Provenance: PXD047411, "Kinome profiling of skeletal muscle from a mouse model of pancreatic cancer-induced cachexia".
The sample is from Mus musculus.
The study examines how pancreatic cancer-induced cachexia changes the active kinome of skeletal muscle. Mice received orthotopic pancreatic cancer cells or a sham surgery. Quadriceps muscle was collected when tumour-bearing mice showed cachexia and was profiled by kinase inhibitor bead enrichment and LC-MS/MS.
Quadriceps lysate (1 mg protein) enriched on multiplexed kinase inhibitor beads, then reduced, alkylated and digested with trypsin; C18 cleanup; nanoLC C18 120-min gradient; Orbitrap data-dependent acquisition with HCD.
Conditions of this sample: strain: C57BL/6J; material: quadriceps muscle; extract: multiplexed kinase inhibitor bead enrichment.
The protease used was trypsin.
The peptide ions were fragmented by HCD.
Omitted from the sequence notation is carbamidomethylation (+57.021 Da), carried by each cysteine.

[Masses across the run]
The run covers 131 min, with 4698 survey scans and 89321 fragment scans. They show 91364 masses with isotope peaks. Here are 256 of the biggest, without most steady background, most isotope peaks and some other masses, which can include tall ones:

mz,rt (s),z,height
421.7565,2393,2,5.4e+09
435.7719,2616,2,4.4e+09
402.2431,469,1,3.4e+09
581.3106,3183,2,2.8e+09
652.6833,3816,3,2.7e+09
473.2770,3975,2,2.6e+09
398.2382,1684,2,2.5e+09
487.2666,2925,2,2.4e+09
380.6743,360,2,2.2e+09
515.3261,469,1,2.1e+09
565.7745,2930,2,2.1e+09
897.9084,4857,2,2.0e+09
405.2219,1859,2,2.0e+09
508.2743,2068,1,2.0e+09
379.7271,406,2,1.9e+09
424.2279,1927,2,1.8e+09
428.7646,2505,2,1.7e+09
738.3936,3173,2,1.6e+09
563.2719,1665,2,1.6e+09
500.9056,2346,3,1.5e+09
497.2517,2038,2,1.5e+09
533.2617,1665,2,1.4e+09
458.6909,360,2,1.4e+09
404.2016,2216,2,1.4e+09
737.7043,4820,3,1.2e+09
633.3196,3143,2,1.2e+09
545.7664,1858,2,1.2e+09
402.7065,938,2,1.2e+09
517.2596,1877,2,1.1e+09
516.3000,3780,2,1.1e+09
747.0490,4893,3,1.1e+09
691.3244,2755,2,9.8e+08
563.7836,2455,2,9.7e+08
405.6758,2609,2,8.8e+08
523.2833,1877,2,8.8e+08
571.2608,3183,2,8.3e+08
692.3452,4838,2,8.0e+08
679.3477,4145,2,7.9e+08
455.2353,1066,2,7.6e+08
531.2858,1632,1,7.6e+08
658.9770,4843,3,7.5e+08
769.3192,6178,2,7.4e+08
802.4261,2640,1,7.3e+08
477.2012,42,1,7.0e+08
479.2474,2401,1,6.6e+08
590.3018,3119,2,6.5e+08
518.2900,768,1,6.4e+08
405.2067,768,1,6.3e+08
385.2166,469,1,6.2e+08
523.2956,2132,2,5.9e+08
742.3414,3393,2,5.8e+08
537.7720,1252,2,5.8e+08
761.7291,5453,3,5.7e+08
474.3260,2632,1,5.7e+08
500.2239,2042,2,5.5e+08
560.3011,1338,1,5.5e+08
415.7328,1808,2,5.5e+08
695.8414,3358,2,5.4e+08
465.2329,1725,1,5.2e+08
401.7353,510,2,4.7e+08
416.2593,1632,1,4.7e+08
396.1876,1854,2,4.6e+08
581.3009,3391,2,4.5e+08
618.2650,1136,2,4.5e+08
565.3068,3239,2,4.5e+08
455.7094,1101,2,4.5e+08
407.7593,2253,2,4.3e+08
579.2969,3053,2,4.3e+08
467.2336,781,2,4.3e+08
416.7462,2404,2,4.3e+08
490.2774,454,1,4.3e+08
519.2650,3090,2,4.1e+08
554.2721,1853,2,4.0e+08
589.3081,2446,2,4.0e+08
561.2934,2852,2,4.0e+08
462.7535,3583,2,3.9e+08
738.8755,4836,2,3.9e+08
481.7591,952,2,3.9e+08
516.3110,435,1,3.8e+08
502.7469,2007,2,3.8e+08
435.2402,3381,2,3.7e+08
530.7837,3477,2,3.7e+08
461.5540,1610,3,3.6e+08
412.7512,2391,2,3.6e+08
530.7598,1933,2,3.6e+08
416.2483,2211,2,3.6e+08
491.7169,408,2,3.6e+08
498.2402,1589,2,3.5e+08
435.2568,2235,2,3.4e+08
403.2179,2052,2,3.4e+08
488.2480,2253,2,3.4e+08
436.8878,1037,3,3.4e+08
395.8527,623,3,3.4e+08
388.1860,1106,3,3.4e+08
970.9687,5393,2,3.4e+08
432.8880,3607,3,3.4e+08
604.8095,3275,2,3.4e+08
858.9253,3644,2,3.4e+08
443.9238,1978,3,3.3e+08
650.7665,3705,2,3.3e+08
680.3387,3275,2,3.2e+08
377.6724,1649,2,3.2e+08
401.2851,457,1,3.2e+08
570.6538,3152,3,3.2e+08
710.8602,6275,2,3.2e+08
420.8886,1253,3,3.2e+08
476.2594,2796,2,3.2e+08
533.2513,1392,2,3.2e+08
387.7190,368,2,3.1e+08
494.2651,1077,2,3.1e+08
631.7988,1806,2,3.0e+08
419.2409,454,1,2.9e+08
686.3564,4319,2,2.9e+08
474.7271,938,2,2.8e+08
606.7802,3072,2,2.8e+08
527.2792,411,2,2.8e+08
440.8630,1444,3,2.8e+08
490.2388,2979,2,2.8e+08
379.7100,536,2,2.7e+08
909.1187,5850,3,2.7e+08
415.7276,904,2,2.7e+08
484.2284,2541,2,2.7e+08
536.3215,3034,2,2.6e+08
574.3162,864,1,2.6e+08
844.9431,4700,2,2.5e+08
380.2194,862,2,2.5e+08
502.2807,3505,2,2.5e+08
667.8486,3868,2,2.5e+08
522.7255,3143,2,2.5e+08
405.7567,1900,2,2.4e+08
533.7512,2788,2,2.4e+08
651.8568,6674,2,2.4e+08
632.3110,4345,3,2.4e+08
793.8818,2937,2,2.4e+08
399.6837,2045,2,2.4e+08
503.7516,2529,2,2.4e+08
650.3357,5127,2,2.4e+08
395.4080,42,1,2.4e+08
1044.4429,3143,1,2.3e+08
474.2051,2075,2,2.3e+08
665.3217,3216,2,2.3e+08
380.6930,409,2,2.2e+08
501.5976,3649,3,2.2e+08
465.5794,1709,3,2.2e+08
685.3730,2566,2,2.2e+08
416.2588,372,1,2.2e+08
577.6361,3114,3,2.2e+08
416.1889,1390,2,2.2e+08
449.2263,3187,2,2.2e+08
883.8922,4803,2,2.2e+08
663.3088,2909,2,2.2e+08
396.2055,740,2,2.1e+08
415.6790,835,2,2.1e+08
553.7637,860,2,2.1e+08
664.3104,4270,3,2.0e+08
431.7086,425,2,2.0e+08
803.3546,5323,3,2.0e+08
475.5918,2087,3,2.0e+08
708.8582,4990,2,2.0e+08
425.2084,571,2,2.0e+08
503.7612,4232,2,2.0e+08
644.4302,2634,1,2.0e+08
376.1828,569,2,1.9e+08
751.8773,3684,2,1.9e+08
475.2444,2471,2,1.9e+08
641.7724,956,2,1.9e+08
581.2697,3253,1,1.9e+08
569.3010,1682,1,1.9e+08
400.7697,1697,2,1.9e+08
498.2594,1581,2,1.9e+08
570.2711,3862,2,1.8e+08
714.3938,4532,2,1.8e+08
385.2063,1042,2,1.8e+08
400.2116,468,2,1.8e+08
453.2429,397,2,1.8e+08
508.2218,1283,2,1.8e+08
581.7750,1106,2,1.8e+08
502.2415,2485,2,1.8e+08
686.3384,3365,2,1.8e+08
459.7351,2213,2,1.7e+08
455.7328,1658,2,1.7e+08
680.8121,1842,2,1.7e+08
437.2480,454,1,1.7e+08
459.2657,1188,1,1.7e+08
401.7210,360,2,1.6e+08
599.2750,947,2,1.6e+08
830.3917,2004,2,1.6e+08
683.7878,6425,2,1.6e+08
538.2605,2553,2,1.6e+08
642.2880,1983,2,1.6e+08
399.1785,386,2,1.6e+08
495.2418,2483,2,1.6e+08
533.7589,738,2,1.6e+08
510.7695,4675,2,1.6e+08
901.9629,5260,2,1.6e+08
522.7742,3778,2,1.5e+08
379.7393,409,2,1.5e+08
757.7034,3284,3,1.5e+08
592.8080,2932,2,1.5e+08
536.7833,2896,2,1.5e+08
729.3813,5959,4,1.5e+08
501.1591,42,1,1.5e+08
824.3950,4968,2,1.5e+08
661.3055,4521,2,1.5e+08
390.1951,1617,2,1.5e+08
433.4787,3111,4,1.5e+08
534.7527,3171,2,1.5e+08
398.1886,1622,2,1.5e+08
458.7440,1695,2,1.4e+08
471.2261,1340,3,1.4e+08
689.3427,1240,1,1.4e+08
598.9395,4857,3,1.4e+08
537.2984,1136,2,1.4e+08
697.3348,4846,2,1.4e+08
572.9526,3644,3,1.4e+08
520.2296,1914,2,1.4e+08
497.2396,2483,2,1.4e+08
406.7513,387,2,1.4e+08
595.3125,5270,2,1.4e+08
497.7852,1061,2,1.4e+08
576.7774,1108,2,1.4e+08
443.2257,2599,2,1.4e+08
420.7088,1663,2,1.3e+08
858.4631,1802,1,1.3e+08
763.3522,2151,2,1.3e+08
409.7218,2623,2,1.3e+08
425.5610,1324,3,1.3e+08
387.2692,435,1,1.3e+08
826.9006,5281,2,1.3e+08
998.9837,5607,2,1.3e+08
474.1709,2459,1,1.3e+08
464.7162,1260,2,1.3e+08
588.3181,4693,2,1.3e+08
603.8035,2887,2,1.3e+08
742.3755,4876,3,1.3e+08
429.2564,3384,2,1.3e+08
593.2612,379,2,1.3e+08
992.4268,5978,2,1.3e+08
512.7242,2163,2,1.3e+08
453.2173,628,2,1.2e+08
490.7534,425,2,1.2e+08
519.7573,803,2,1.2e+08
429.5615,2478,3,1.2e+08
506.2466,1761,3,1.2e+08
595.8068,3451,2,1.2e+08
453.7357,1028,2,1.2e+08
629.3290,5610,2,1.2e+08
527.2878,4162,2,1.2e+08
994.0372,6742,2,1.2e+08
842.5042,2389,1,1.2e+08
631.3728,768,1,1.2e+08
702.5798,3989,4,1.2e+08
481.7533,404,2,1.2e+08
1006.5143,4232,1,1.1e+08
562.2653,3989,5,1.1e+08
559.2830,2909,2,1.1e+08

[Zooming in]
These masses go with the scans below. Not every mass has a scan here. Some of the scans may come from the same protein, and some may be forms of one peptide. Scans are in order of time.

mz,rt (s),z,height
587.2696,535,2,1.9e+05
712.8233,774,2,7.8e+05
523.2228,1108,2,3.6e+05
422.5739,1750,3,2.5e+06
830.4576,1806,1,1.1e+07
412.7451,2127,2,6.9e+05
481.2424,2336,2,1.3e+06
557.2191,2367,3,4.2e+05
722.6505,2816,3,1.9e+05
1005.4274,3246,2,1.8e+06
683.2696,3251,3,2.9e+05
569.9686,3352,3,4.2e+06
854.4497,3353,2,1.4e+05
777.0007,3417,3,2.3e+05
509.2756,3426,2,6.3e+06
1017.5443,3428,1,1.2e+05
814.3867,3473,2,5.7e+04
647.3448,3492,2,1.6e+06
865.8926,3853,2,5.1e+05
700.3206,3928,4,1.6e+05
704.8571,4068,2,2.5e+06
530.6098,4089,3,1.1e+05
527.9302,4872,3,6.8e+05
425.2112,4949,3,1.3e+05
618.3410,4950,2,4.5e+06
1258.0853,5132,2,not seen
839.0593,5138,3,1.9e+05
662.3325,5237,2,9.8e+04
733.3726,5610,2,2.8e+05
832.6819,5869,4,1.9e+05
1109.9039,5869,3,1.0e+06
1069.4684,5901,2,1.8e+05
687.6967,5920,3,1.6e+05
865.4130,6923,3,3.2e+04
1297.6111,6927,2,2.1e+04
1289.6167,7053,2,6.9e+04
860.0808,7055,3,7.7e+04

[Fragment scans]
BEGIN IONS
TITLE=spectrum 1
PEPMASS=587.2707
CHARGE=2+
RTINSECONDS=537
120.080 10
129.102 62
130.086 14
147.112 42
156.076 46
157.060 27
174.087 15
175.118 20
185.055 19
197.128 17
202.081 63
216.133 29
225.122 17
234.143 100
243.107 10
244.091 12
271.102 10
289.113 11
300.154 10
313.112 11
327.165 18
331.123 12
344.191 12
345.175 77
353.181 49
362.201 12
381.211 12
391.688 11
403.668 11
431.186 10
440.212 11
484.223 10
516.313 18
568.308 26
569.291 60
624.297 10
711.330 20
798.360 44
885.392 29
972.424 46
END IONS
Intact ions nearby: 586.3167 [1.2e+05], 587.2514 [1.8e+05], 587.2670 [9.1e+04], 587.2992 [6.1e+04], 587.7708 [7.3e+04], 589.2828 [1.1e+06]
Likeliest peptide: KGDDEVVTSSH
ID confidence: 0.75
Other contenders: another sequence or form - 0.25
Source protein: Titin (Ttn, A2ASS6), if the peptide is right
Peak labels: y1 (156.076); y2 (243.107); y4 (431.186)

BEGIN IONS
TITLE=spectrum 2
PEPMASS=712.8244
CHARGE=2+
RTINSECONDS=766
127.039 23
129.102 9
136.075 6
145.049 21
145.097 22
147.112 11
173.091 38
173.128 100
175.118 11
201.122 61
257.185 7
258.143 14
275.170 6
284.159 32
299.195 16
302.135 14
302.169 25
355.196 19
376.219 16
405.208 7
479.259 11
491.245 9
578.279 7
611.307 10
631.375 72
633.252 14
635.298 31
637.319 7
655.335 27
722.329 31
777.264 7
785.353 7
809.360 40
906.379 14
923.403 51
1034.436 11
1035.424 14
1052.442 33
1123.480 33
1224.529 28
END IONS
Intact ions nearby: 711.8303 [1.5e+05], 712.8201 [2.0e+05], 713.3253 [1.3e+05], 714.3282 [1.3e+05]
Likeliest peptide: SLTAENSSGSDTQK
ID confidence: 0.99
Other contenders: none
Source protein: Titin (Ttn, A2ASS6)
Peak labels: y1-H2O (129.102); internal-TA-CO (145.097); y1 (147.112); internal-TA (173.091); a2 (173.128); b2 (201.122); y2-NH3 (258.143); y2 (275.170); b3-H2O (284.159); internal-TAE (302.135); b3 (302.169); b4-H2O (355.196); y3 (376.219); y4 (491.245); y5 (578.279); y6 (635.298); y7 (722.329); y8 (809.360); y9-NH3 (906.379); y9 (923.403); y10-H2O (1034.436); y10-NH3 (1035.424); y10 (1052.442); y11 (1123.480); y12 (1224.529)

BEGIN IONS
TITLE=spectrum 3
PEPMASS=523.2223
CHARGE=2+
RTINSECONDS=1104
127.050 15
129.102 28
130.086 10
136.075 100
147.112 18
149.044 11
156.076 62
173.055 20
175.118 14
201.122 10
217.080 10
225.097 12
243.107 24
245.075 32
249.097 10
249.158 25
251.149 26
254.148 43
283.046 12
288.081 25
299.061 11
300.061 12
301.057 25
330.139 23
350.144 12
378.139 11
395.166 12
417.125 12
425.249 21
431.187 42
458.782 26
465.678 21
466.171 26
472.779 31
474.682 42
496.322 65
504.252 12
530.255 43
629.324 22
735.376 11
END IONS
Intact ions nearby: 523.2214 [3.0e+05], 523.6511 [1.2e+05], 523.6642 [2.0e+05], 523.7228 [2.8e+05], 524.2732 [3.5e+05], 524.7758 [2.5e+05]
Likeliest peptide: GDDEVVTSSH
ID confidence: 0.99
Other contenders: none
Source protein: Titin (Ttn, A2ASS6)
Peak labels: y1 (156.076); b2 (173.055); y2-H2O (225.097); y2 (243.107); b3 (288.081); y3 (330.139); b4 (417.125); y4 (431.187); y5 (530.255); y6 (629.324)

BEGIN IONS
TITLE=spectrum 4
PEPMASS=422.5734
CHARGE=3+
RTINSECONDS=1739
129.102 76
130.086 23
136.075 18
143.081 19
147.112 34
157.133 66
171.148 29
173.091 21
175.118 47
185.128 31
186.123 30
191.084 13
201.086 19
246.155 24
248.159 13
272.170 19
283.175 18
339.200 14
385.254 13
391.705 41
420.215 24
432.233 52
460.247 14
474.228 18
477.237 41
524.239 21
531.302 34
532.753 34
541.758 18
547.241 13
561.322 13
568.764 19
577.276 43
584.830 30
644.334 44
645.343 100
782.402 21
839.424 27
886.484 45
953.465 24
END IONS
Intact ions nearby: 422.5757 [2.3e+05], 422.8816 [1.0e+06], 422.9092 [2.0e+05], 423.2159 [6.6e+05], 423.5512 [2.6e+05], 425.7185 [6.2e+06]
Likeliest peptide: PPGKPEVVDVTK
ID confidence: 0.90
Other contenders: none
Source protein: Titin (Ttn, A2ASS6)
Peak labels: y1-H2O (129.102); y1-NH3 (130.086); y1 (147.112); y2 (248.159); b9²⁺ (460.247); y5 (561.322); y11²⁺ (584.830); y8 (886.484)

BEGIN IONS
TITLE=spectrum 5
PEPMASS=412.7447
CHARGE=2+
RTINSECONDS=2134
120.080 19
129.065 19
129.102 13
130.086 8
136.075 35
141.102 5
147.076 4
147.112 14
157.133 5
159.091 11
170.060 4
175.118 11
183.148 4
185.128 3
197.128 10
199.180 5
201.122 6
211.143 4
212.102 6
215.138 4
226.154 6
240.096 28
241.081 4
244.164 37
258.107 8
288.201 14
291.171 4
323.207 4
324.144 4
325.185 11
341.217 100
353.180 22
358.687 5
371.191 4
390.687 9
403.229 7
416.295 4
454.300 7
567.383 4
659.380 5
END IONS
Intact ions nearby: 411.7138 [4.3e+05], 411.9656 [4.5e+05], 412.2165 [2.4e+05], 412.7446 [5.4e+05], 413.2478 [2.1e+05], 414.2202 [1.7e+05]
Likeliest peptide: EQLLPPK
ID confidence: 0.99
Other contenders: none
Source protein: Titin (Ttn, A2ASS6)
Peak labels: y1-H2O (129.102); y1-NH3 (130.086); y1 (147.112); internal-LP-CO (183.148); internal-LP (211.143); y2-H2O (226.154); b2-H2O (240.096); b2-NH3 (241.081); y2 (244.164); b2 (258.107); y3-H2O (323.207); y3 (341.217); b3-H2O (353.180); b3 (371.191); y4 (454.300); y5 (567.383)

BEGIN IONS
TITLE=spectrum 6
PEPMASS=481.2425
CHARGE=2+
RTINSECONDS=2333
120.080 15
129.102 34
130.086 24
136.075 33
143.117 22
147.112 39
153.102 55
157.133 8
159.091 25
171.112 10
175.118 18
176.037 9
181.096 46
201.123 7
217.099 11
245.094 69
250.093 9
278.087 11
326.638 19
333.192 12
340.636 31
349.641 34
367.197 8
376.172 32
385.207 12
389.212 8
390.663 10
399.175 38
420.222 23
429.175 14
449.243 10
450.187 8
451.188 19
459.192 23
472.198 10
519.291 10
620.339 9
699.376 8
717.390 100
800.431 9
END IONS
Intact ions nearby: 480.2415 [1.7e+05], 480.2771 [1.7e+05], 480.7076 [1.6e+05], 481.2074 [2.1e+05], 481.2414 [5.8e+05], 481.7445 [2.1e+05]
Likeliest peptide: PM(+15.99)PTVSWK
ID confidence: 0.65
Other contenders: P(+15.99)MPTVSWK - 0.35
Source protein: Titin (Ttn, A2ASS6)
Peak labels (top candidate): y1-H2O (129.102); y1-NH3 (130.086); y1 (147.112); immonium W (159.091); b2-CH4SO (181.096); a2 (217.099); b2 (245.094); y2 (333.192); internal-PTVS (385.207); y3 (420.222); precursor-CH4SO²⁺ (449.243); y4 (519.291); y5 (620.339); y6-H2O (699.376); y6 (717.390); y7-CH4SO (800.431)

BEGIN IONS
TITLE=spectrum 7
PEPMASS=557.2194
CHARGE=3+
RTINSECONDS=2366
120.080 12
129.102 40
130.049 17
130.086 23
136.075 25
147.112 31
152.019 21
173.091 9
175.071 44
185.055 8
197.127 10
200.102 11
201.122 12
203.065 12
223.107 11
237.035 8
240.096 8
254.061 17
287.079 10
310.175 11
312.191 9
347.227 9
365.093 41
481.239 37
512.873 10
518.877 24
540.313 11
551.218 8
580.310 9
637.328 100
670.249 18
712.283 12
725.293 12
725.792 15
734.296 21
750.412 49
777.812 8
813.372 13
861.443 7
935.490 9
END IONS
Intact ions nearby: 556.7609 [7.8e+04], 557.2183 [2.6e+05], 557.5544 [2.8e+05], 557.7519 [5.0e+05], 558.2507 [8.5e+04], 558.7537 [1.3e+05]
Likeliest peptide: DSGDYTITAENSSGSK, carrying a calcium ion in place of two protons (+37.947 Da) at an undetermined site
ID confidence: 0.40
Other contenders: another sequence or form - 0.60
Source protein: Titin (Ttn, A2ASS6), if the peptide is right
Peak labels: y1-H2O (129.102); y1-NH3 (130.086); immonium Y (136.075); y1 (147.112); a2 (175.071); b2-H2O (185.055); b2 (203.065); y15³⁺ (518.877); precursor-H2O³⁺ (551.218); y14-H2O²⁺ (725.293); y14-NH3²⁺ (725.792); y14²⁺ (734.296); y15²⁺ (777.812)

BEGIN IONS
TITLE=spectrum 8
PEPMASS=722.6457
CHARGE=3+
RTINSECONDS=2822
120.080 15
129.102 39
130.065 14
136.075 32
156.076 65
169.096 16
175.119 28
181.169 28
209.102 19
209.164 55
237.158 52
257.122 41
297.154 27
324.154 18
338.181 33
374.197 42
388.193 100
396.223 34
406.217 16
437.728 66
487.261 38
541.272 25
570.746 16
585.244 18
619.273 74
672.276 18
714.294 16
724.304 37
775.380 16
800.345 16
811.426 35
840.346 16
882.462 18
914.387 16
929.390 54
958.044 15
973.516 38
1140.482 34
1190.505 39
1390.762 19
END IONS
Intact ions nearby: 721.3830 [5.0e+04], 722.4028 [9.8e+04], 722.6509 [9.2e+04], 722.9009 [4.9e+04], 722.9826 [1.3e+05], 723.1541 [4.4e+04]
Likeliest peptide: TSCHVSWAPPENDGGSQVTH
ID confidence: 0.90
Other contenders: none
Source protein: Titin (Ttn, A2ASS6)
Peak labels: y1 (156.076); y2 (257.122); internal-PPE (324.154); y3-H2O (338.181); y11²⁺ (570.746); b5 (585.244); y12²⁺ (619.273); b6 (672.276); y8 (800.345); b7-H2O (840.346); y9 (914.387); b8 (929.390); y11 (1140.482)

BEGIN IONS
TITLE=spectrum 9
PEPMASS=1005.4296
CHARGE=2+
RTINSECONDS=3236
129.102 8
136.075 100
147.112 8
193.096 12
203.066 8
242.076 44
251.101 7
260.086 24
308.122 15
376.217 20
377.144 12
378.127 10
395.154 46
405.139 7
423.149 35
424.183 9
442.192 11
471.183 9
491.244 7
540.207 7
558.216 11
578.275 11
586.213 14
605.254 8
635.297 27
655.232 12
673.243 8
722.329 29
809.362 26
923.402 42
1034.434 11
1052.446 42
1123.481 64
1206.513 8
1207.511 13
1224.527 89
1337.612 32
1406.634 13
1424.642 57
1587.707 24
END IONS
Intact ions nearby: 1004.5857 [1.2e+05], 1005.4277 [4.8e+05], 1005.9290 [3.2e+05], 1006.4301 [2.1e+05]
Compared with scan 2, the neutral mass is about 585.21 Da heavier. The peaks in common include scan 2's y5, y6, y7, y8, y9, y10, y11 and y12.
Likeliest peptide: DSGYYSLTAENSSGSDTQK
ID confidence: 0.99
Other contenders: none
Source protein: Titin (Ttn, A2ASS6)
Peak labels: y1-H2O (129.102); immonium Y (136.075); y1 (147.112); b2 (203.066); b3-H2O (242.076); internal-YS (251.101); b3 (260.086); internal-SGY (308.122); y3 (376.217); a4 (395.154); b4-H2O (405.139); b4 (423.149); internal-SGYY (471.183); y4 (491.244); a5 (558.216); y5 (578.275); b5 (586.213); y6 (635.297); b6-H2O (655.232); b6 (673.243); y7 (722.329); y8 (809.362); y9 (923.402); y10-H2O (1034.434); y10 (1052.446); y11 (1123.481); y12-H2O (1206.513); y12-NH3 (1207.511); y12 (1224.527); y13 (1337.612); y14-H2O (1406.634); y14 (1424.642); y15 (1587.707)

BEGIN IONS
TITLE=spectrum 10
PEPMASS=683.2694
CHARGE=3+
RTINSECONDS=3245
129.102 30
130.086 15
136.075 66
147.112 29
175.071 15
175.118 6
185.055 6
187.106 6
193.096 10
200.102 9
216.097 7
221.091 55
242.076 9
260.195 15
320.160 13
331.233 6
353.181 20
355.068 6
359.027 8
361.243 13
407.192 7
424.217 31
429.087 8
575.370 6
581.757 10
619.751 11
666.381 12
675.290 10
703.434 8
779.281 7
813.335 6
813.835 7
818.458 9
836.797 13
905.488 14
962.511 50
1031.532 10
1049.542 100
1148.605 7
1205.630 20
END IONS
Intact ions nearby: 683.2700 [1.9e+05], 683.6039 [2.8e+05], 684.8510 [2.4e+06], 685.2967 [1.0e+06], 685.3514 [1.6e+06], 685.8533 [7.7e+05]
Likeliest peptide: DSGYYSLTAENSSGSDTQK, carrying a calcium ion in place of two protons (+37.947 Da) at an undetermined site
ID confidence: 0.40
Other contenders: another sequence or form - 0.60
Source protein: Titin (Ttn, A2ASS6), if the peptide is right
Peak labels: y1-H2O (129.102); y1-NH3 (130.086); immonium Y (136.075); y1 (147.112); a2 (175.071); b2-H2O (185.055); b3-H2O (242.076); y15²⁺ (813.335); y15²⁺ M+1 (813.835)

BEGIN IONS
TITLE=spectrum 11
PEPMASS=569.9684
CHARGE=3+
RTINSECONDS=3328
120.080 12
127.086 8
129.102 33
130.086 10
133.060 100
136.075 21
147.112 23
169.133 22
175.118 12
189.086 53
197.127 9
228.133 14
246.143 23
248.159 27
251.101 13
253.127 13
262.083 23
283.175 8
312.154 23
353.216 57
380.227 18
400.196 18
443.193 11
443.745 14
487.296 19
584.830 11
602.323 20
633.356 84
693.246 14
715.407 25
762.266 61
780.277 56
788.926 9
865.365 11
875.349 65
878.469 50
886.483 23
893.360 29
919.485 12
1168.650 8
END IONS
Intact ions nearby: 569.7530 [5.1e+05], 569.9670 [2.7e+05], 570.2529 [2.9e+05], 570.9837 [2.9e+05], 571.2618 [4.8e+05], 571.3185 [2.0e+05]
Against scan 4, the neutral mass is about 442.18 Da heavier. Shared peaks include that scan's y1, y2, y8 and y11²⁺.
Likeliest peptide: MPVDPPGKPEVVDVTK
ID confidence: 0.90
Other contenders: none
Source protein: Titin (Ttn, A2ASS6)
Peak labels: y1-H2O (129.102); y1-NH3 (130.086); y1 (147.112); y2 (248.159); internal-PGK (283.175); internal-PVD (312.154); internal-PPGK (380.227); b4 (443.193); y8²⁺ (443.745); y11²⁺ (584.830); y12²⁺ (633.356); y15²⁺ (788.926); y8 (886.483); y11 (1168.650)

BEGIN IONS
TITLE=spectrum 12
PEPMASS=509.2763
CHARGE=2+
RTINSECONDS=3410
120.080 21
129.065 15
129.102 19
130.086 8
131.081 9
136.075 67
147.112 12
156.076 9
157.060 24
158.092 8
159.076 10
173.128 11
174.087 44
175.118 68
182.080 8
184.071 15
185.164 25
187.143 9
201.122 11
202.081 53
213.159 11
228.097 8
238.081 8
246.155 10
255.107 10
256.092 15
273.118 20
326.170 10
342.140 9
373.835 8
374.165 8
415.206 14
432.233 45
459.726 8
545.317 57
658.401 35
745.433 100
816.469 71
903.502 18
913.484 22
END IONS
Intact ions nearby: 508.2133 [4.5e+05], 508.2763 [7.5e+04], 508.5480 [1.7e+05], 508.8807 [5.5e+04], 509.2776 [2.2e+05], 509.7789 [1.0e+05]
Likeliest peptide: NSASLIWAR
ID confidence: 0.99
Other contenders: none
Source protein: Titin (Ttn, A2ASS6)
Peak labels: internal-SA-CO (131.081); y1-NH3 (158.092); internal-SA (159.076); internal-SL-CO (173.128); a2 (174.087); y1 (175.118); b2-H2O (184.071); internal-SL (201.122); b2 (202.081); y2 (246.155); b3-H2O (255.107); b3-NH3 (256.092); b3 (273.118); b4-H2O (342.140); y3-NH3 (415.206); y3 (432.233); y4 (545.317); y5 (658.401); y6 (745.433); y7 (816.469); y8 (903.502)

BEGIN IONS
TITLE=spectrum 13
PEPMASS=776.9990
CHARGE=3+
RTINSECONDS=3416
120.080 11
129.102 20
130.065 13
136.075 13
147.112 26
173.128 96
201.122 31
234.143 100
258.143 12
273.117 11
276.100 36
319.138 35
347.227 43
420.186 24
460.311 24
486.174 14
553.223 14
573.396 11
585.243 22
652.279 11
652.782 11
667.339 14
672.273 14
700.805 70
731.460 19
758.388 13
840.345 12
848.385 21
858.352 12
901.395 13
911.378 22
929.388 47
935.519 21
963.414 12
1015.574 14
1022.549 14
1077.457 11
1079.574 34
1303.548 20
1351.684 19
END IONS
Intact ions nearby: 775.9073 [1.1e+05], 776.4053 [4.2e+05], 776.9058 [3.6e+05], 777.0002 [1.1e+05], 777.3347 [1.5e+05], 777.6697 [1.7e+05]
Compared with scan 8, this peptide measures about 163.06 Da heavier. Shared peaks include scan 8's b5, b6 and b8. Moved by the same mass: that scan's y1 to 319.138 (y2 here), y2 to 420.186 (y3 here), y8 to 963.414 (y9 here), y9 to 1077.457 (y10 here), y11 to 1303.548 (y12 here).
Likeliest peptide: TSCHVSWAPPENDGGSQVTHY
ID confidence: 0.99
Other contenders: none
Source protein: Titin (Ttn, A2ASS6)
Peak labels: immonium Y (136.075); internal-GSQ (273.117); y2 (319.138); y3 (420.186); b4 (486.174); internal-PPEND (553.223); b5 (585.243); y12²⁺ (652.279); y12²⁺ M+1 (652.782); b6 (672.273); y13²⁺ (700.805); b7-H2O (840.345); y8 (848.385); b7 (858.352); a8 (901.395); b8-H2O (911.378); b8 (929.388); y9 (963.414); y10 (1077.457); y12 (1303.548)

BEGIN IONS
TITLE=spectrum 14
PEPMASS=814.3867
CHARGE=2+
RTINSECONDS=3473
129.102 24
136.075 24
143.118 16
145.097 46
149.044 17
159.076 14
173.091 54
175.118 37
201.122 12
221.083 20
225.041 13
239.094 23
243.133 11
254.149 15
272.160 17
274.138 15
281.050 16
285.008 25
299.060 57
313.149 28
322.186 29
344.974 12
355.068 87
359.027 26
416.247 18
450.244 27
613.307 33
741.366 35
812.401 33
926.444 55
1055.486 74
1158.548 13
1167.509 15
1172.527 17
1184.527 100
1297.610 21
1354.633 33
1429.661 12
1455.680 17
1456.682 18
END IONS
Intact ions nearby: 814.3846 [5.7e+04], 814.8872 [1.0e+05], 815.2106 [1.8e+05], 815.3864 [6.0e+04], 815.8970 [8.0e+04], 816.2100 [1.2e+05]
Likeliest peptide: TATGLEENAQYQFR
ID confidence: 0.99
Other contenders: none
Source protein: Titin (Ttn, A2ASS6)
Peak labels: immonium Y (136.075); a2 (145.097); internal-TG (159.076); b2 (173.091); y1 (175.118); internal-LE (243.133); internal-TGL-H2O (254.149); internal-TGL (272.160); b3 (274.138); b4-H2O (313.149); y2 (322.186); y3 (450.244); y4 (613.307); y5 (741.366); y6 (812.401); y7 (926.444); y8 (1055.486); y9-NH3 (1167.509); y9 (1184.527); y10 (1297.610); y11 (1354.633); y12 (1455.680); y12 M+1 (1456.682)

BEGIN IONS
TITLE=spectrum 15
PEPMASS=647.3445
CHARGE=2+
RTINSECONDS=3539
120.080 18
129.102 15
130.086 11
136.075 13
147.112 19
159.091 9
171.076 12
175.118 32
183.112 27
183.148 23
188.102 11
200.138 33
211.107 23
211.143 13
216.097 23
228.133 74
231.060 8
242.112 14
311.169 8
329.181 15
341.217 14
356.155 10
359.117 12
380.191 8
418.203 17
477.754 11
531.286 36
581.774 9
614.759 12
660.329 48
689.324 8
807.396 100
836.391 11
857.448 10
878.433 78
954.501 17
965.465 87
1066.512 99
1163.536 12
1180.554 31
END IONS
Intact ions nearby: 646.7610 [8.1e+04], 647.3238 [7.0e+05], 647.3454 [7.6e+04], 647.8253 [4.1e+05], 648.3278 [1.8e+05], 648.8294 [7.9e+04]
Likeliest peptide: PIEPPGPPTNFK
ID confidence: 0.80
Other contenders: another sequence or form - 0.20
Source protein: Titin (Ttn, A2ASS6), if the peptide is right
Peak labels: immonium F (120.080); y1-H2O (129.102); y1-NH3 (130.086); y1 (147.112); a2 (183.148); b2 (211.143); y9²⁺ (477.754); y8 (857.448); y9 (954.501); y10-NH3 (1066.512)

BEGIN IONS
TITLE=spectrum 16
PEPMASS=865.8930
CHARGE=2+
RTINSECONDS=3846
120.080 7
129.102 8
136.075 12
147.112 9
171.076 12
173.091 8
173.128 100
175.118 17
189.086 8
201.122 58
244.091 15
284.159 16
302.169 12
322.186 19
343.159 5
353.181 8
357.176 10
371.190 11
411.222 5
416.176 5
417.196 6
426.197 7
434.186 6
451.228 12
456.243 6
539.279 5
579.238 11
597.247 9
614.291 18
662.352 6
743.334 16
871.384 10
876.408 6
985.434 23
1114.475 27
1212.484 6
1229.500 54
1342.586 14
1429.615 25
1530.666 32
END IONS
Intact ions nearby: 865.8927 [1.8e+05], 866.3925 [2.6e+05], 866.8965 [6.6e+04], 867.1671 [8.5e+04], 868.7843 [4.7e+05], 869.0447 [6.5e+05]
Likeliest peptide: TVTSLDENQEYEFR
ID confidence: 0.99
Other contenders: none
Source protein: Titin (Ttn, A2ASS6)
Peak labels: immonium F (120.080); immonium Y (136.075); internal-TS-H2O (171.076); a2 (173.128); y1 (175.118); internal-TS (189.086); b2 (201.122); internal-EN (244.091); b3-H2O (284.159); b3 (302.169); y2 (322.186); b4-H2O (371.190); internal-TSLD (417.196); y3 (451.228); y4 (614.291); y5 (743.334); y6 (871.384); y7 (985.434); y8 (1114.475); y9-NH3 (1212.484); y9 (1229.500); y10 (1342.586); y11 (1429.615); y12 (1530.666)

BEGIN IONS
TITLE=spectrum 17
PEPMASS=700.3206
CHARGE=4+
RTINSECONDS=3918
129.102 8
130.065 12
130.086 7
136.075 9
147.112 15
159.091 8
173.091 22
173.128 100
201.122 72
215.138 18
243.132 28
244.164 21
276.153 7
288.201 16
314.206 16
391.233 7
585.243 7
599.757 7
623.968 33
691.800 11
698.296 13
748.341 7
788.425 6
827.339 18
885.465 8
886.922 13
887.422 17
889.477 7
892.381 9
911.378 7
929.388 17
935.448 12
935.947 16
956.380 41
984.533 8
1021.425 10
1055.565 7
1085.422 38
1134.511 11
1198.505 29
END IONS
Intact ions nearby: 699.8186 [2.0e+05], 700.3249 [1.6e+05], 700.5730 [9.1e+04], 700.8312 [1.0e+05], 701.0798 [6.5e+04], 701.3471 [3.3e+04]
Compared with scan 13, the neutral mass is about 469.28 Da heavier. Recurring here: scan 13's b5 and b8. Shifted by that mass, divided by the ion's charge: scan 13's y2 to 788.425 (y6 here), y3 to 889.477 (y7 here), y12²⁺ to 886.922 (y16²⁺ here), y13²⁺ to 935.448 (y17²⁺ here).
Likeliest peptide: TSCHVSWAPPENDGGSQVTHYIVEK
ID confidence: 0.90
Other contenders: none
Source protein: Titin (Ttn, A2ASS6)
Peak labels: y1-H2O (129.102); y1-NH3 (130.086); immonium Y (136.075); y1 (147.112); immonium W (159.091); y2 (276.153); b5 (585.243); y17³⁺ (623.968); y6 (788.425); y16²⁺ (886.922); y16²⁺ M+1 (887.422); y7 (889.477); b8-H2O (911.378); b8 (929.388); y17²⁺ (935.448); y17²⁺ M+1 (935.947)

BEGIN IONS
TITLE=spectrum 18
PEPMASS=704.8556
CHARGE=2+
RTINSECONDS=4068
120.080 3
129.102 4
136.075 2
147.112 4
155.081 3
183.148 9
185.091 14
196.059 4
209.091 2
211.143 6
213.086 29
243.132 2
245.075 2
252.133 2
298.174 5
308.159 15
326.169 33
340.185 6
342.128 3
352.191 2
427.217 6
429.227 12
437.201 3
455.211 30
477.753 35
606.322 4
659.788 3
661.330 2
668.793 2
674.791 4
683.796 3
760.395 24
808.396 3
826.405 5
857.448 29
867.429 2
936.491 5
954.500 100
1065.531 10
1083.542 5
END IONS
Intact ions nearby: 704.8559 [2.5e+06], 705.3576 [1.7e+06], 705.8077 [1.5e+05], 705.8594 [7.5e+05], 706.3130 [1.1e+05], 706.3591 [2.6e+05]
Likeliest peptide: DPIEPPGPPTNFK
ID confidence: 0.99
Other contenders: none
Source protein: Titin (Ttn, A2ASS6)
Peak labels: immonium F (120.080); y1-H2O (129.102); y1 (147.112); internal-PG (155.081); internal-PI-CO (183.148); a2 (185.091); internal-PI (211.143); b2 (213.086); internal-IE (243.132); internal-PPG (252.133); a3 (298.174); b3-H2O (308.159); b3 (326.169); internal-PIE (340.185); y6²⁺ (352.191); a4 (427.217); y8²⁺ (429.227); b4-H2O (437.201); b4 (455.211); y9²⁺ (477.753); y5 (606.322); y7 (760.395); y8 (857.448); y9-H2O (936.491); y9 (954.500); y10-H2O (1065.531); y10 (1083.542)

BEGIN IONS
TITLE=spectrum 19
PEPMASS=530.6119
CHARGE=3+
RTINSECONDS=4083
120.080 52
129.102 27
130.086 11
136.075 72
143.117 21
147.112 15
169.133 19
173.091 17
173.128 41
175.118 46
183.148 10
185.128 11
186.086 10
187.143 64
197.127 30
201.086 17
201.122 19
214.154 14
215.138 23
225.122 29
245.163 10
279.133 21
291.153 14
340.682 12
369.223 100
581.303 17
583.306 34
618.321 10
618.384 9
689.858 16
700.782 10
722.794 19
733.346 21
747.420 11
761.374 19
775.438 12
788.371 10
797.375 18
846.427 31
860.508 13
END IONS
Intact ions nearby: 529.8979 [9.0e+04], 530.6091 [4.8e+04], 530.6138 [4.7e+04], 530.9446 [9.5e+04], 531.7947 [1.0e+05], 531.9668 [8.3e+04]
Likeliest peptide: PVLASDPLSEPDPPR
ID confidence: 0.75
Other contenders: another sequence or form - 0.25
Source protein: Titin (Ttn, A2ASS6), if the peptide is right
Peak labels: a2 (169.133); y1 (175.118); b2 (197.127); y5²⁺ (291.153); y3 (369.223); y5 (581.303); b6 (583.306); b8-H2O (775.438); y7 (797.375)

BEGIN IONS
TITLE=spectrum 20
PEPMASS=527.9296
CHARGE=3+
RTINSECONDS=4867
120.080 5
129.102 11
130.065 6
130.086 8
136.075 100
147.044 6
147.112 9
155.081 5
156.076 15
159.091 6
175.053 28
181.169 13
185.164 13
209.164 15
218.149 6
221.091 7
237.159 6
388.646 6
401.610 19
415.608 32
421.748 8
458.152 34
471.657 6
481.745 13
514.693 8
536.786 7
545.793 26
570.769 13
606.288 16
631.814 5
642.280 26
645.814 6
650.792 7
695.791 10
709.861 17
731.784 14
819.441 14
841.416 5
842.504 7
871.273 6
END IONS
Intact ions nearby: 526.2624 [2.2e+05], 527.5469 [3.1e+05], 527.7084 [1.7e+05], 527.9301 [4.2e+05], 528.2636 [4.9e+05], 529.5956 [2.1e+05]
Likeliest peptide: YGVGDPILTEPAIAK and a calcium ion in place of two protons (+37.947 Da), position not fixed by the fragments
ID confidence: 0.40
Other contenders: another sequence or form - 0.60
Source protein: Titin (Ttn, A2ASS6), if the peptide is right
Peak labels: y1-H2O (129.102); y1-NH3 (130.086); immonium Y (136.075); y1 (147.112); y2 (218.149); b2 (221.091); y8²⁺ (421.748); y12²⁺ (631.814); y14²⁺ (709.861)

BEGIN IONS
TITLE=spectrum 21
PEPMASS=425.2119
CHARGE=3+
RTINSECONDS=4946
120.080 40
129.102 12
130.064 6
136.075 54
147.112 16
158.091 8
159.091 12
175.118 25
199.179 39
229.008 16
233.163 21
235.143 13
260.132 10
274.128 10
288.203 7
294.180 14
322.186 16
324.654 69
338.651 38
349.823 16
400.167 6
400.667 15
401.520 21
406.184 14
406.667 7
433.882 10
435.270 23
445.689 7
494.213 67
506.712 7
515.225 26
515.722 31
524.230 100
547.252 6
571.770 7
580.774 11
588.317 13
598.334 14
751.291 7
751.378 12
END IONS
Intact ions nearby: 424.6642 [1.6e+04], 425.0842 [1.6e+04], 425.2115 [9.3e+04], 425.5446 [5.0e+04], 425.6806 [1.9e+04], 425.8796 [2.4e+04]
Likeliest peptide: LIPGQEYIFR + a calcium ion in place of two protons (+37.947 Da) (site open)
ID confidence: 0.90
Other contenders: none
Source protein: Titin (Ttn, A2ASS6)
Peak labels: immonium F (120.080); immonium Y (136.075); y1-NH3 (158.091); y1 (175.118); a2 (199.179); y2 (322.186); y8³⁺ (349.823); y3 (435.270); y8-H2O²⁺ (515.225); y8-NH3²⁺ (515.722); y8²⁺ (524.230); y9-H2O²⁺ (571.770); y9²⁺ (580.774); y4 (598.334)

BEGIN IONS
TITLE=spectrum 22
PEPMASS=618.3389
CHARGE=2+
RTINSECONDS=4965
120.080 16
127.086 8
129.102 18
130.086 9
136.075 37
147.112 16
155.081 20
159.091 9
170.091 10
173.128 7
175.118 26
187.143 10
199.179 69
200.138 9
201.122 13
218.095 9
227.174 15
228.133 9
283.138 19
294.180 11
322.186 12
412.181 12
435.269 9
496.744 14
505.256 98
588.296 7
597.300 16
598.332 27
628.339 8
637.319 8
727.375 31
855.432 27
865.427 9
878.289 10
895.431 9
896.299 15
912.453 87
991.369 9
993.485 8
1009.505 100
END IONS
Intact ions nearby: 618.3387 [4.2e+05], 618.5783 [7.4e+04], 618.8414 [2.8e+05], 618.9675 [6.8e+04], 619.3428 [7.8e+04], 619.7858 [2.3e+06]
Relative to scan 21, the neutral mass is about 37.95 Da lighter. Recurring here: scan 21's y1, y2, y3 and y4. Shifted by that mass, divided by the ion's charge: that scan's y8²⁺ to 505.256.
Likeliest peptide: LIPGQEYIFR
ID confidence: 0.99
Other contenders: none
Source protein: Titin (Ttn, A2ASS6)
Peak labels: immonium F (120.080); internal-PG-CO (127.086); immonium Y (136.075); internal-PG (155.081); y1 (175.118); a2 (199.179); b2 (227.174); internal-PGQ (283.138); y2 (322.186); internal-PGQE (412.181); y3 (435.269); y8-NH3²⁺ (496.744); y8²⁺ (505.256); y4 (598.332); y5 (727.375); y6 (855.432); y7-NH3 (895.431); y7 (912.453); y8 (1009.505)

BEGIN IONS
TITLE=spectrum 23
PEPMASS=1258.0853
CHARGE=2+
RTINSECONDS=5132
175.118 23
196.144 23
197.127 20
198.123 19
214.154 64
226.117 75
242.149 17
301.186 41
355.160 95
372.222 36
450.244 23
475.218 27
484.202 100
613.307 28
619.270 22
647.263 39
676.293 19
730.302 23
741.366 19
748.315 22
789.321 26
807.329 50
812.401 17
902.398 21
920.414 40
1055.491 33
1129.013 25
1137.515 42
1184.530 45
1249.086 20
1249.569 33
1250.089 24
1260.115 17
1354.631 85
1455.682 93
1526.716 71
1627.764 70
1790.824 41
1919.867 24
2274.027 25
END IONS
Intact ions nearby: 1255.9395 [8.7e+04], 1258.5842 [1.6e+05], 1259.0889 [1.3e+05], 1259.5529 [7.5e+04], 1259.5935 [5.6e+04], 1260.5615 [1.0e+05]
Relative to scan 14, this peptide measures about 887.40 Da heavier. The peaks in common include scan 14's y3, y4, y5, y6, y8, y9, y11 and y12.
Likeliest peptide: QIPQEEYTATGLEENAQYQFR
ID confidence: 0.99
Other contenders: none
Source protein: Titin (Ttn, A2ASS6)
Peak labels: y1 (175.118); internal-PQ-CO (198.123); a2 (214.154); internal-PQ (226.117); b2 (242.149); internal-PQE (355.160); y3 (450.244); internal-PQEE (484.202); y4 (613.307); internal-PQEEY (647.263); y5 (741.366); internal-PQEEYT (748.315); y6 (812.401); y8 (1055.491); y19²⁺ (1137.515); y9 (1184.530); precursor-H2O²⁺ (1249.086); precursor-NH3²⁺ (1249.569); y11 (1354.631); y12 (1455.682); y13 (1526.716); y14 (1627.764); y15 (1790.824); y16 (1919.867); y19 (2274.027)

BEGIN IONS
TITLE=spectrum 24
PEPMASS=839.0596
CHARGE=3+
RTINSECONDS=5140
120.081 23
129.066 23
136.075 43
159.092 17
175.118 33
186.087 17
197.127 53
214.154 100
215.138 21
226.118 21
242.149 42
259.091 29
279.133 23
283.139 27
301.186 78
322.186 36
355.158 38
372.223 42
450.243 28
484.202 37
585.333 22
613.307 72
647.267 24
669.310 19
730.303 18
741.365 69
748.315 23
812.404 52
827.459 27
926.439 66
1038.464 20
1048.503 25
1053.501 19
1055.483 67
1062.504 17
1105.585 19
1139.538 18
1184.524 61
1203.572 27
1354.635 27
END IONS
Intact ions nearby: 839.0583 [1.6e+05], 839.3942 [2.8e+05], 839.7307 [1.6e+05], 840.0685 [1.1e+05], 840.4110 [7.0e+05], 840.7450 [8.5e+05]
Same neutral mass as scan 23, in a different charge state and at about the same time. The peaks in common include scan 23's y1, y3, y4, y5, y6, y8, y9 and y11.
Likeliest peptide: QIPQEEYTATGLEENAQYQFR
ID confidence: 0.99
Other contenders: none
Source protein: Titin (Ttn, A2ASS6)
Peak labels: immonium F (120.081); immonium Y (136.075); y1 (175.118); internal-NA (186.087); a2 (214.154); internal-PQ (226.118); b2 (242.149); internal-EE (259.091); y2 (322.186); internal-PQE (355.158); y3 (450.243); internal-PQEE (484.202); y4 (613.307); internal-PQEEY (647.267); y11-NH3²⁺ (669.310); y5 (741.365); internal-PQEEYT (748.315); y6 (812.404); y7 (926.439); y8-NH3 (1038.464); y8 (1055.483); y9 (1184.524); y11 (1354.635)

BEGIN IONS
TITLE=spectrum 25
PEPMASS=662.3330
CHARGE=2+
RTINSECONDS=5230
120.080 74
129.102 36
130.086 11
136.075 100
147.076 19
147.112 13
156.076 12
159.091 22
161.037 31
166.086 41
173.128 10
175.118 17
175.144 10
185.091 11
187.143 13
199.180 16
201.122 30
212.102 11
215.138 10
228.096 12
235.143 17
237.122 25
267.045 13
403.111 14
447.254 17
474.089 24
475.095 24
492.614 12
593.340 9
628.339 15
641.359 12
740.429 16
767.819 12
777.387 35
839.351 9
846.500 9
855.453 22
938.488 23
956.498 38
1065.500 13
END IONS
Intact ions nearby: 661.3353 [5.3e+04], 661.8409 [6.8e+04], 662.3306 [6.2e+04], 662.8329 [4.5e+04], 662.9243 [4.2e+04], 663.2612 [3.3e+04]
Likeliest peptide: KGQVDLVDTMAF
ID confidence: 0.99
Other contenders: none
Source protein: Titin (Ttn, A2ASS6)
Peak labels: immonium F (120.080); y1 (166.086); y2 (237.122); b6 (641.359); b7 (740.429); b8 (855.453); b9-H2O (938.488); b9 (956.498)

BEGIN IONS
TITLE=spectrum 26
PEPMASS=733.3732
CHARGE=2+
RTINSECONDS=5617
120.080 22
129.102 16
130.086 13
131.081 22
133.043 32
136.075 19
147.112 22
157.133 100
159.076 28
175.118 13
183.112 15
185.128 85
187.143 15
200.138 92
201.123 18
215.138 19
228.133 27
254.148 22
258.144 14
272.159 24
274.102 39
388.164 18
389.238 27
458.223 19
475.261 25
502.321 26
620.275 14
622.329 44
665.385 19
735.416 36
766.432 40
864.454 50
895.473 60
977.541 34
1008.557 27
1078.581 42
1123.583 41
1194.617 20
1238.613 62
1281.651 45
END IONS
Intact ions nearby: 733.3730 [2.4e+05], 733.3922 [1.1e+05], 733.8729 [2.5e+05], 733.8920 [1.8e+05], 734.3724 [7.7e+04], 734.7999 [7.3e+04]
Likeliest peptide: NLCTLELFSVNR
ID confidence: 0.99
Other contenders: none
Source protein: Titin (Ttn, A2ASS6)
Peak labels: immonium F (120.080); immonium C(cam) (133.043); y1 (175.118); a2 (200.138); b2 (228.133); b3 (388.164); y4 (475.261); y5 (622.329); y6 (735.416); y7 (864.454); y8 (977.541); y9 (1078.581); y10 (1238.613)
Probable co-eluting peptide: LASADIETYLLEK/2 at m/z 733.39, with y1 (147.112); b2 (185.128); b3 (272.159); y3 (389.238); b5 (458.223); y4 (502.321); y5 (665.385); y6 (766.432); y7 (895.473); y8 (1008.557); y9 (1123.583); y10 (1194.617); y11 (1281.651)

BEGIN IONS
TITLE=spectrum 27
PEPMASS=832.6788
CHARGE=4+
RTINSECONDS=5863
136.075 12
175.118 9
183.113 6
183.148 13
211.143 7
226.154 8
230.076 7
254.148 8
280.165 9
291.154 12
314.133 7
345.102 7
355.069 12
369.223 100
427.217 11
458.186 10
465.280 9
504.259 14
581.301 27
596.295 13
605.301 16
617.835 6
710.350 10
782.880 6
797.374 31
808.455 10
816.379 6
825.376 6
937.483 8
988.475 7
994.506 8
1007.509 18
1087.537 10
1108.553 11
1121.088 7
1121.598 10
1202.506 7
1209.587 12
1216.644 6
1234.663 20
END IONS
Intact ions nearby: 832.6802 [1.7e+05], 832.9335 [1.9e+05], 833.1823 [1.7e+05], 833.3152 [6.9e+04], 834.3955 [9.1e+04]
Likeliest peptide: VTAVNEYGPGVPTDIPKPVLASDPLSEPDPPR
ID confidence: 0.90
Other contenders: none
Source protein: Titin (Ttn, A2ASS6)
Peak labels: immonium Y (136.075); y1 (175.118); b2-H2O (183.113); internal-IP-CO (183.148); internal-IP (211.143); internal-PK (226.154); b3-H2O (254.148); y5²⁺ (291.154); internal-PTD (314.133); y3 (369.223); internal-PTDI (427.217); y9²⁺ (504.259); y5 (581.301); b6-H2O (596.295); y6 (710.350); y7 (797.374); b8-H2O (816.379); b10 (988.475); y9 (1007.509); b11 (1087.537); y21²⁺ (1121.088); y21²⁺ M+1 (1121.598)

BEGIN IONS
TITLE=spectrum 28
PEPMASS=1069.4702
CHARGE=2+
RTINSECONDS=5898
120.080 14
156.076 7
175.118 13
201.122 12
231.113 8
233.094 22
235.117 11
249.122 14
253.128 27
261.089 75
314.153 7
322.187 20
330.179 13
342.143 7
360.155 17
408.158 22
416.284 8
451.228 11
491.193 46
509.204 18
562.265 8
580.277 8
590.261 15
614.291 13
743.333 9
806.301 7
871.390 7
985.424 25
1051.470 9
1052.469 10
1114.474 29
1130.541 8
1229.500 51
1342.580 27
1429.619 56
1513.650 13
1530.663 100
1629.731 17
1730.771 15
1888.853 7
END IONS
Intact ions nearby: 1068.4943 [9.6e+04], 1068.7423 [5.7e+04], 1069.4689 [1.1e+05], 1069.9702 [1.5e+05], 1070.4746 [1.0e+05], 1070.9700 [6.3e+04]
Against scan 16, this peptide measures about 407.15 Da heavier. The peaks in common include scan 16's y5, y6, y7, y8, y9, y10, y11 and y12.
Likeliest peptide: MEFTVTSLDENQEYEFR
ID confidence: 0.99
Other contenders: none
Source protein: Titin (Ttn, A2ASS6)
Peak labels: immonium F (120.080); y1 (175.118); internal-TV (201.122); internal-FT-H2O (231.113); a2 (233.094); internal-FT (249.122); b2 (261.089); y2 (322.187); b3 (408.158); y3 (451.228); b4-H2O (491.193); b4 (509.204); b5-H2O (590.261); y4 (614.291); y5 (743.333); y6 (871.390); y7 (985.424); y8 (1114.474); y9 (1229.500); y10 (1342.580); y11 (1429.619); y12-NH3 (1513.650); y12 (1530.663); y13 (1629.731); y14 (1730.771)

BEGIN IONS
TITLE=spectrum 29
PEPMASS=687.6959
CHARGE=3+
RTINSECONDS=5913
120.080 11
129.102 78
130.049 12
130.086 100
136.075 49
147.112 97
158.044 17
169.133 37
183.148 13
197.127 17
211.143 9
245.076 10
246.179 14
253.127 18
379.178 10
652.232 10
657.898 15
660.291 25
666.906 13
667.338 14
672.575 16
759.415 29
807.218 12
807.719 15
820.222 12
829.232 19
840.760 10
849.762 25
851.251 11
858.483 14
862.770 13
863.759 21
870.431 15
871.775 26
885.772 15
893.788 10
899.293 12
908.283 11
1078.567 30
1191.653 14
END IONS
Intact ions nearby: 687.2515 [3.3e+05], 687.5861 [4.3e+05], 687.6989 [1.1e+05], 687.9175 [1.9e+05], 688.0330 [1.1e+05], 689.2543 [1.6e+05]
Likeliest peptide: PVYDGGAPIIGYVVEMRPK
ID confidence: 0.90
Other contenders: none
Source protein: Titin (Ttn, A2ASS6)
Peak labels: y1-H2O (129.102); y1-NH3 (130.086); immonium Y (136.075); y1 (147.112); a2 (169.133); internal-PI-CO (183.148); b2 (197.127); internal-PI (211.143); b7 (660.291); y6 (759.415); y7 (858.483); b9 (870.431); y9 (1078.567); y10 (1191.653)

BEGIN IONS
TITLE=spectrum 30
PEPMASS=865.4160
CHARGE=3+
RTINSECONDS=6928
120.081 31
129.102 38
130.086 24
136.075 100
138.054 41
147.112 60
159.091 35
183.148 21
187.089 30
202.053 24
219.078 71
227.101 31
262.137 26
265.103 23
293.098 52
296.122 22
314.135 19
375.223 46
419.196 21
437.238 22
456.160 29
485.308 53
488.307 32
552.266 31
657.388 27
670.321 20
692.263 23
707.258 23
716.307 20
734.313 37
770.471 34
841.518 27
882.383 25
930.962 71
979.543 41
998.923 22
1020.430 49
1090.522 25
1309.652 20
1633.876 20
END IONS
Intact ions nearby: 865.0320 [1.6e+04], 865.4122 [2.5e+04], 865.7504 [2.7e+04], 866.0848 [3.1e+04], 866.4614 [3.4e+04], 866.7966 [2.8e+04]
Likeliest peptide: AM(+15.99)LSWEPPLEDGGSEITNYIIDK
ID confidence: 0.90
Other contenders: none
Source protein: Titin (Ttn, A2ASS6)
Peak labels: y1-H2O (129.102); y1-NH3 (130.086); immonium Y (136.075); y1 (147.112); immonium W (159.091); b2 (219.078); internal-EP (227.101); y2 (262.137); y3 (375.223); b4 (419.196); internal-EPPL (437.238); y4 (488.307); internal-PPLED (552.266); b6-CH4SO (670.321); b6-H2O (716.307); b6 (734.313); y17²⁺ (930.962); y8 (979.543); y12 (1309.652)
Probable co-eluting peptide: GPTAFTEMLAAPAPESALAITAPIQK/3 at m/z 866.12, with y4 (485.308); y6 (657.388); y7 (770.471); b11 (1090.522)

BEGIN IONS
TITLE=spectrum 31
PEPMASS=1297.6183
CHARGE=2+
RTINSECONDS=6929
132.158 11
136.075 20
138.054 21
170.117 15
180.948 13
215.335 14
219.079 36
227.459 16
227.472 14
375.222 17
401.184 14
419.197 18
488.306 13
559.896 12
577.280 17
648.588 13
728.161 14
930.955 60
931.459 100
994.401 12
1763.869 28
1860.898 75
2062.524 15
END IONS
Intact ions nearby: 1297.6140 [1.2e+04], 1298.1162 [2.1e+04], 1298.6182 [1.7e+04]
The same neutral mass as scan 30, at another charge and at about the same time. Recurring here: scan 30's b2, b4, y3, y4 and y17²⁺.
Likeliest peptide: AM(+15.99)LSWEPPLEDGGSEITNYIIDK
ID confidence: 0.90
Other contenders: none
Source protein: Titin (Ttn, A2ASS6)
Peak labels: immonium Y (136.075); b2 (219.079); y3 (375.222); b4-H2O (401.184); b4 (419.197); y4 (488.306); y17²⁺ (930.955); y17²⁺ M+1 (931.459); y16 (1763.869); y17 (1860.898)

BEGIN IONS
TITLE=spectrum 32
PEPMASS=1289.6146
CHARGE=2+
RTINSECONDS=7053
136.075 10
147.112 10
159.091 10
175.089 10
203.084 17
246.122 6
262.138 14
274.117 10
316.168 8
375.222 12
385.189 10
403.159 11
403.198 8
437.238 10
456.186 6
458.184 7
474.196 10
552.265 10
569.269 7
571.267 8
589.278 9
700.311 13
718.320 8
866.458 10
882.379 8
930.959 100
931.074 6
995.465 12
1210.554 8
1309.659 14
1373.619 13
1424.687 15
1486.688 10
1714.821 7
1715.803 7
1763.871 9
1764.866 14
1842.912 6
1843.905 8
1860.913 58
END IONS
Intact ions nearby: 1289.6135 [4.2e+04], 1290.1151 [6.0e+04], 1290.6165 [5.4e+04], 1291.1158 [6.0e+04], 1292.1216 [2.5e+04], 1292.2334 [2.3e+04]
Relative to scan 31, this peptide measures about 16.01 Da lighter. Recurring here: scan 31's y3, y16, y17 and y17²⁺. Moved by the same mass: scan 31's b4 to 403.198.
Likeliest peptide: AMLSWEPPLEDGGSEITNYIIDK
ID confidence: 0.99
Other contenders: none
Source protein: Titin (Ttn, A2ASS6)
Peak labels: immonium Y (136.075); y1 (147.112); immonium W (159.091); a2 (175.089); b2 (203.084); internal-SW-CO (246.122); y2 (262.138); internal-SW (274.117); b3 (316.168); y3 (375.222); b4-H2O (385.189); internal-SWE (403.159); b4 (403.198); internal-EPPL (437.238); internal-PPLED (552.265); b5-H2O (571.267); b5 (589.278); b6-H2O (700.311); b6 (718.320); y7 (866.458); y17²⁺ (930.959); y12 (1309.659); y13 (1424.687); y16 (1763.871); y16 M+1 (1764.866); y17-H2O (1842.912); y17-H2O M+1 (1843.905); y17 (1860.913)

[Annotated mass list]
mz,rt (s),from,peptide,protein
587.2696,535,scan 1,KGDDEVVTSSH (uncertain),"Ttn, if the peptide is right"
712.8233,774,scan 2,SLTAENSSGSDTQK,Ttn
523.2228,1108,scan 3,GDDEVVTSSH,Ttn
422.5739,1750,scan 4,PPGKPEVVDVTK,Ttn
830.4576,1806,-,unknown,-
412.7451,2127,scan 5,EQLLPPK,Ttn
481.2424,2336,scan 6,PM(+15.99)PTVSWK (site uncertain),Ttn
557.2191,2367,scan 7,"DSGDYTITAENSSGSK and a calcium ion in place of two protons (+37.947 Da), position not fixed by the fragments (only a guess)","Ttn, if the peptide is right"
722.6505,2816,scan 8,TSCHVSWAPPENDGGSQVTH,Ttn
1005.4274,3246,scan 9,DSGYYSLTAENSSGSDTQK,Ttn
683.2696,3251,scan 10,DSGYYSLTAENSSGSDTQK with a calcium ion in place of two protons (+37.947 Da) (unlocalised) (only a guess),"Ttn, if the peptide is right"
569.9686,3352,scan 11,MPVDPPGKPEVVDVTK,Ttn
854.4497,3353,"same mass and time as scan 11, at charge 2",MPVDPPGKPEVVDVTK,Ttn
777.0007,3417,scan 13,TSCHVSWAPPENDGGSQVTHY,Ttn
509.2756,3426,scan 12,NSASLIWAR,Ttn
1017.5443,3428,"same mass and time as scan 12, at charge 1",NSASLIWAR,Ttn
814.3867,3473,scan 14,TATGLEENAQYQFR,Ttn
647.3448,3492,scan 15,PIEPPGPPTNFK (uncertain),"Ttn, if the peptide is right"
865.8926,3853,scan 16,TVTSLDENQEYEFR,Ttn
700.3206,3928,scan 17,TSCHVSWAPPENDGGSQVTHYIVEK,Ttn
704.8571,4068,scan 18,DPIEPPGPPTNFK,Ttn
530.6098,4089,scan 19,PVLASDPLSEPDPPR (uncertain),"Ttn, if the peptide is right"
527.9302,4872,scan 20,"YGVGDPILTEPAIAK, carrying a calcium ion in place of two protons (+37.947 Da) at an undetermined site (only a guess)","Ttn, if the peptide is right"
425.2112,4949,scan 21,"LIPGQEYIFR, carrying a calcium ion in place of two protons (+37.947 Da) at an undetermined site",Ttn
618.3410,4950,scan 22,LIPGQEYIFR,Ttn
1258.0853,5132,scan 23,QIPQEEYTATGLEENAQYQFR,Ttn
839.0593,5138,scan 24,QIPQEEYTATGLEENAQYQFR,Ttn
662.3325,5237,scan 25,KGQVDLVDTMAF,Ttn
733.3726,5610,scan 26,NLCTLELFSVNR,Ttn
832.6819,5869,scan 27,VTAVNEYGPGVPTDIPKPVLASDPLSEPDPPR,Ttn
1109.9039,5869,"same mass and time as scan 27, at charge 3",VTAVNEYGPGVPTDIPKPVLASDPLSEPDPPR,Ttn
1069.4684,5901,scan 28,MEFTVTSLDENQEYEFR,Ttn
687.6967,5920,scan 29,PVYDGGAPIIGYVVEMRPK,Ttn
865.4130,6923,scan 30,AM(+15.99)LSWEPPLEDGGSEITNYIIDK,Ttn
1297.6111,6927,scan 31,AM(+15.99)LSWEPPLEDGGSEITNYIIDK,Ttn
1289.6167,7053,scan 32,AMLSWEPPLEDGGSEITNYIIDK,Ttn
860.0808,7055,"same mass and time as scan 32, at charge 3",AMLSWEPPLEDGGSEITNYIIDK,Ttn

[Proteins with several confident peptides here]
- Scans 2, 3, 4, 5, 6, 8, 9, 11, 12, 13, 14, 16, 17, 18, 21, 22, 23, 24, 25, 26, 27, 28, 29, 30, 31 and 32: 22 peptides of Titin (Ttn, A2ASS6). These scans cover residues 20281-20293, 20309-20327, 20349-20365, 20440-20451, 20502-20526, 20561-20592, 20684-20690, 20724-20733, 20754-20772, 20845-20854, 20977-21001, 21034-21054, 21112-21119, 21138-21149 and 21194-21216 of its 35213 residues. Scans 1, 7, 10, 15, 19 and 20 may belong here too.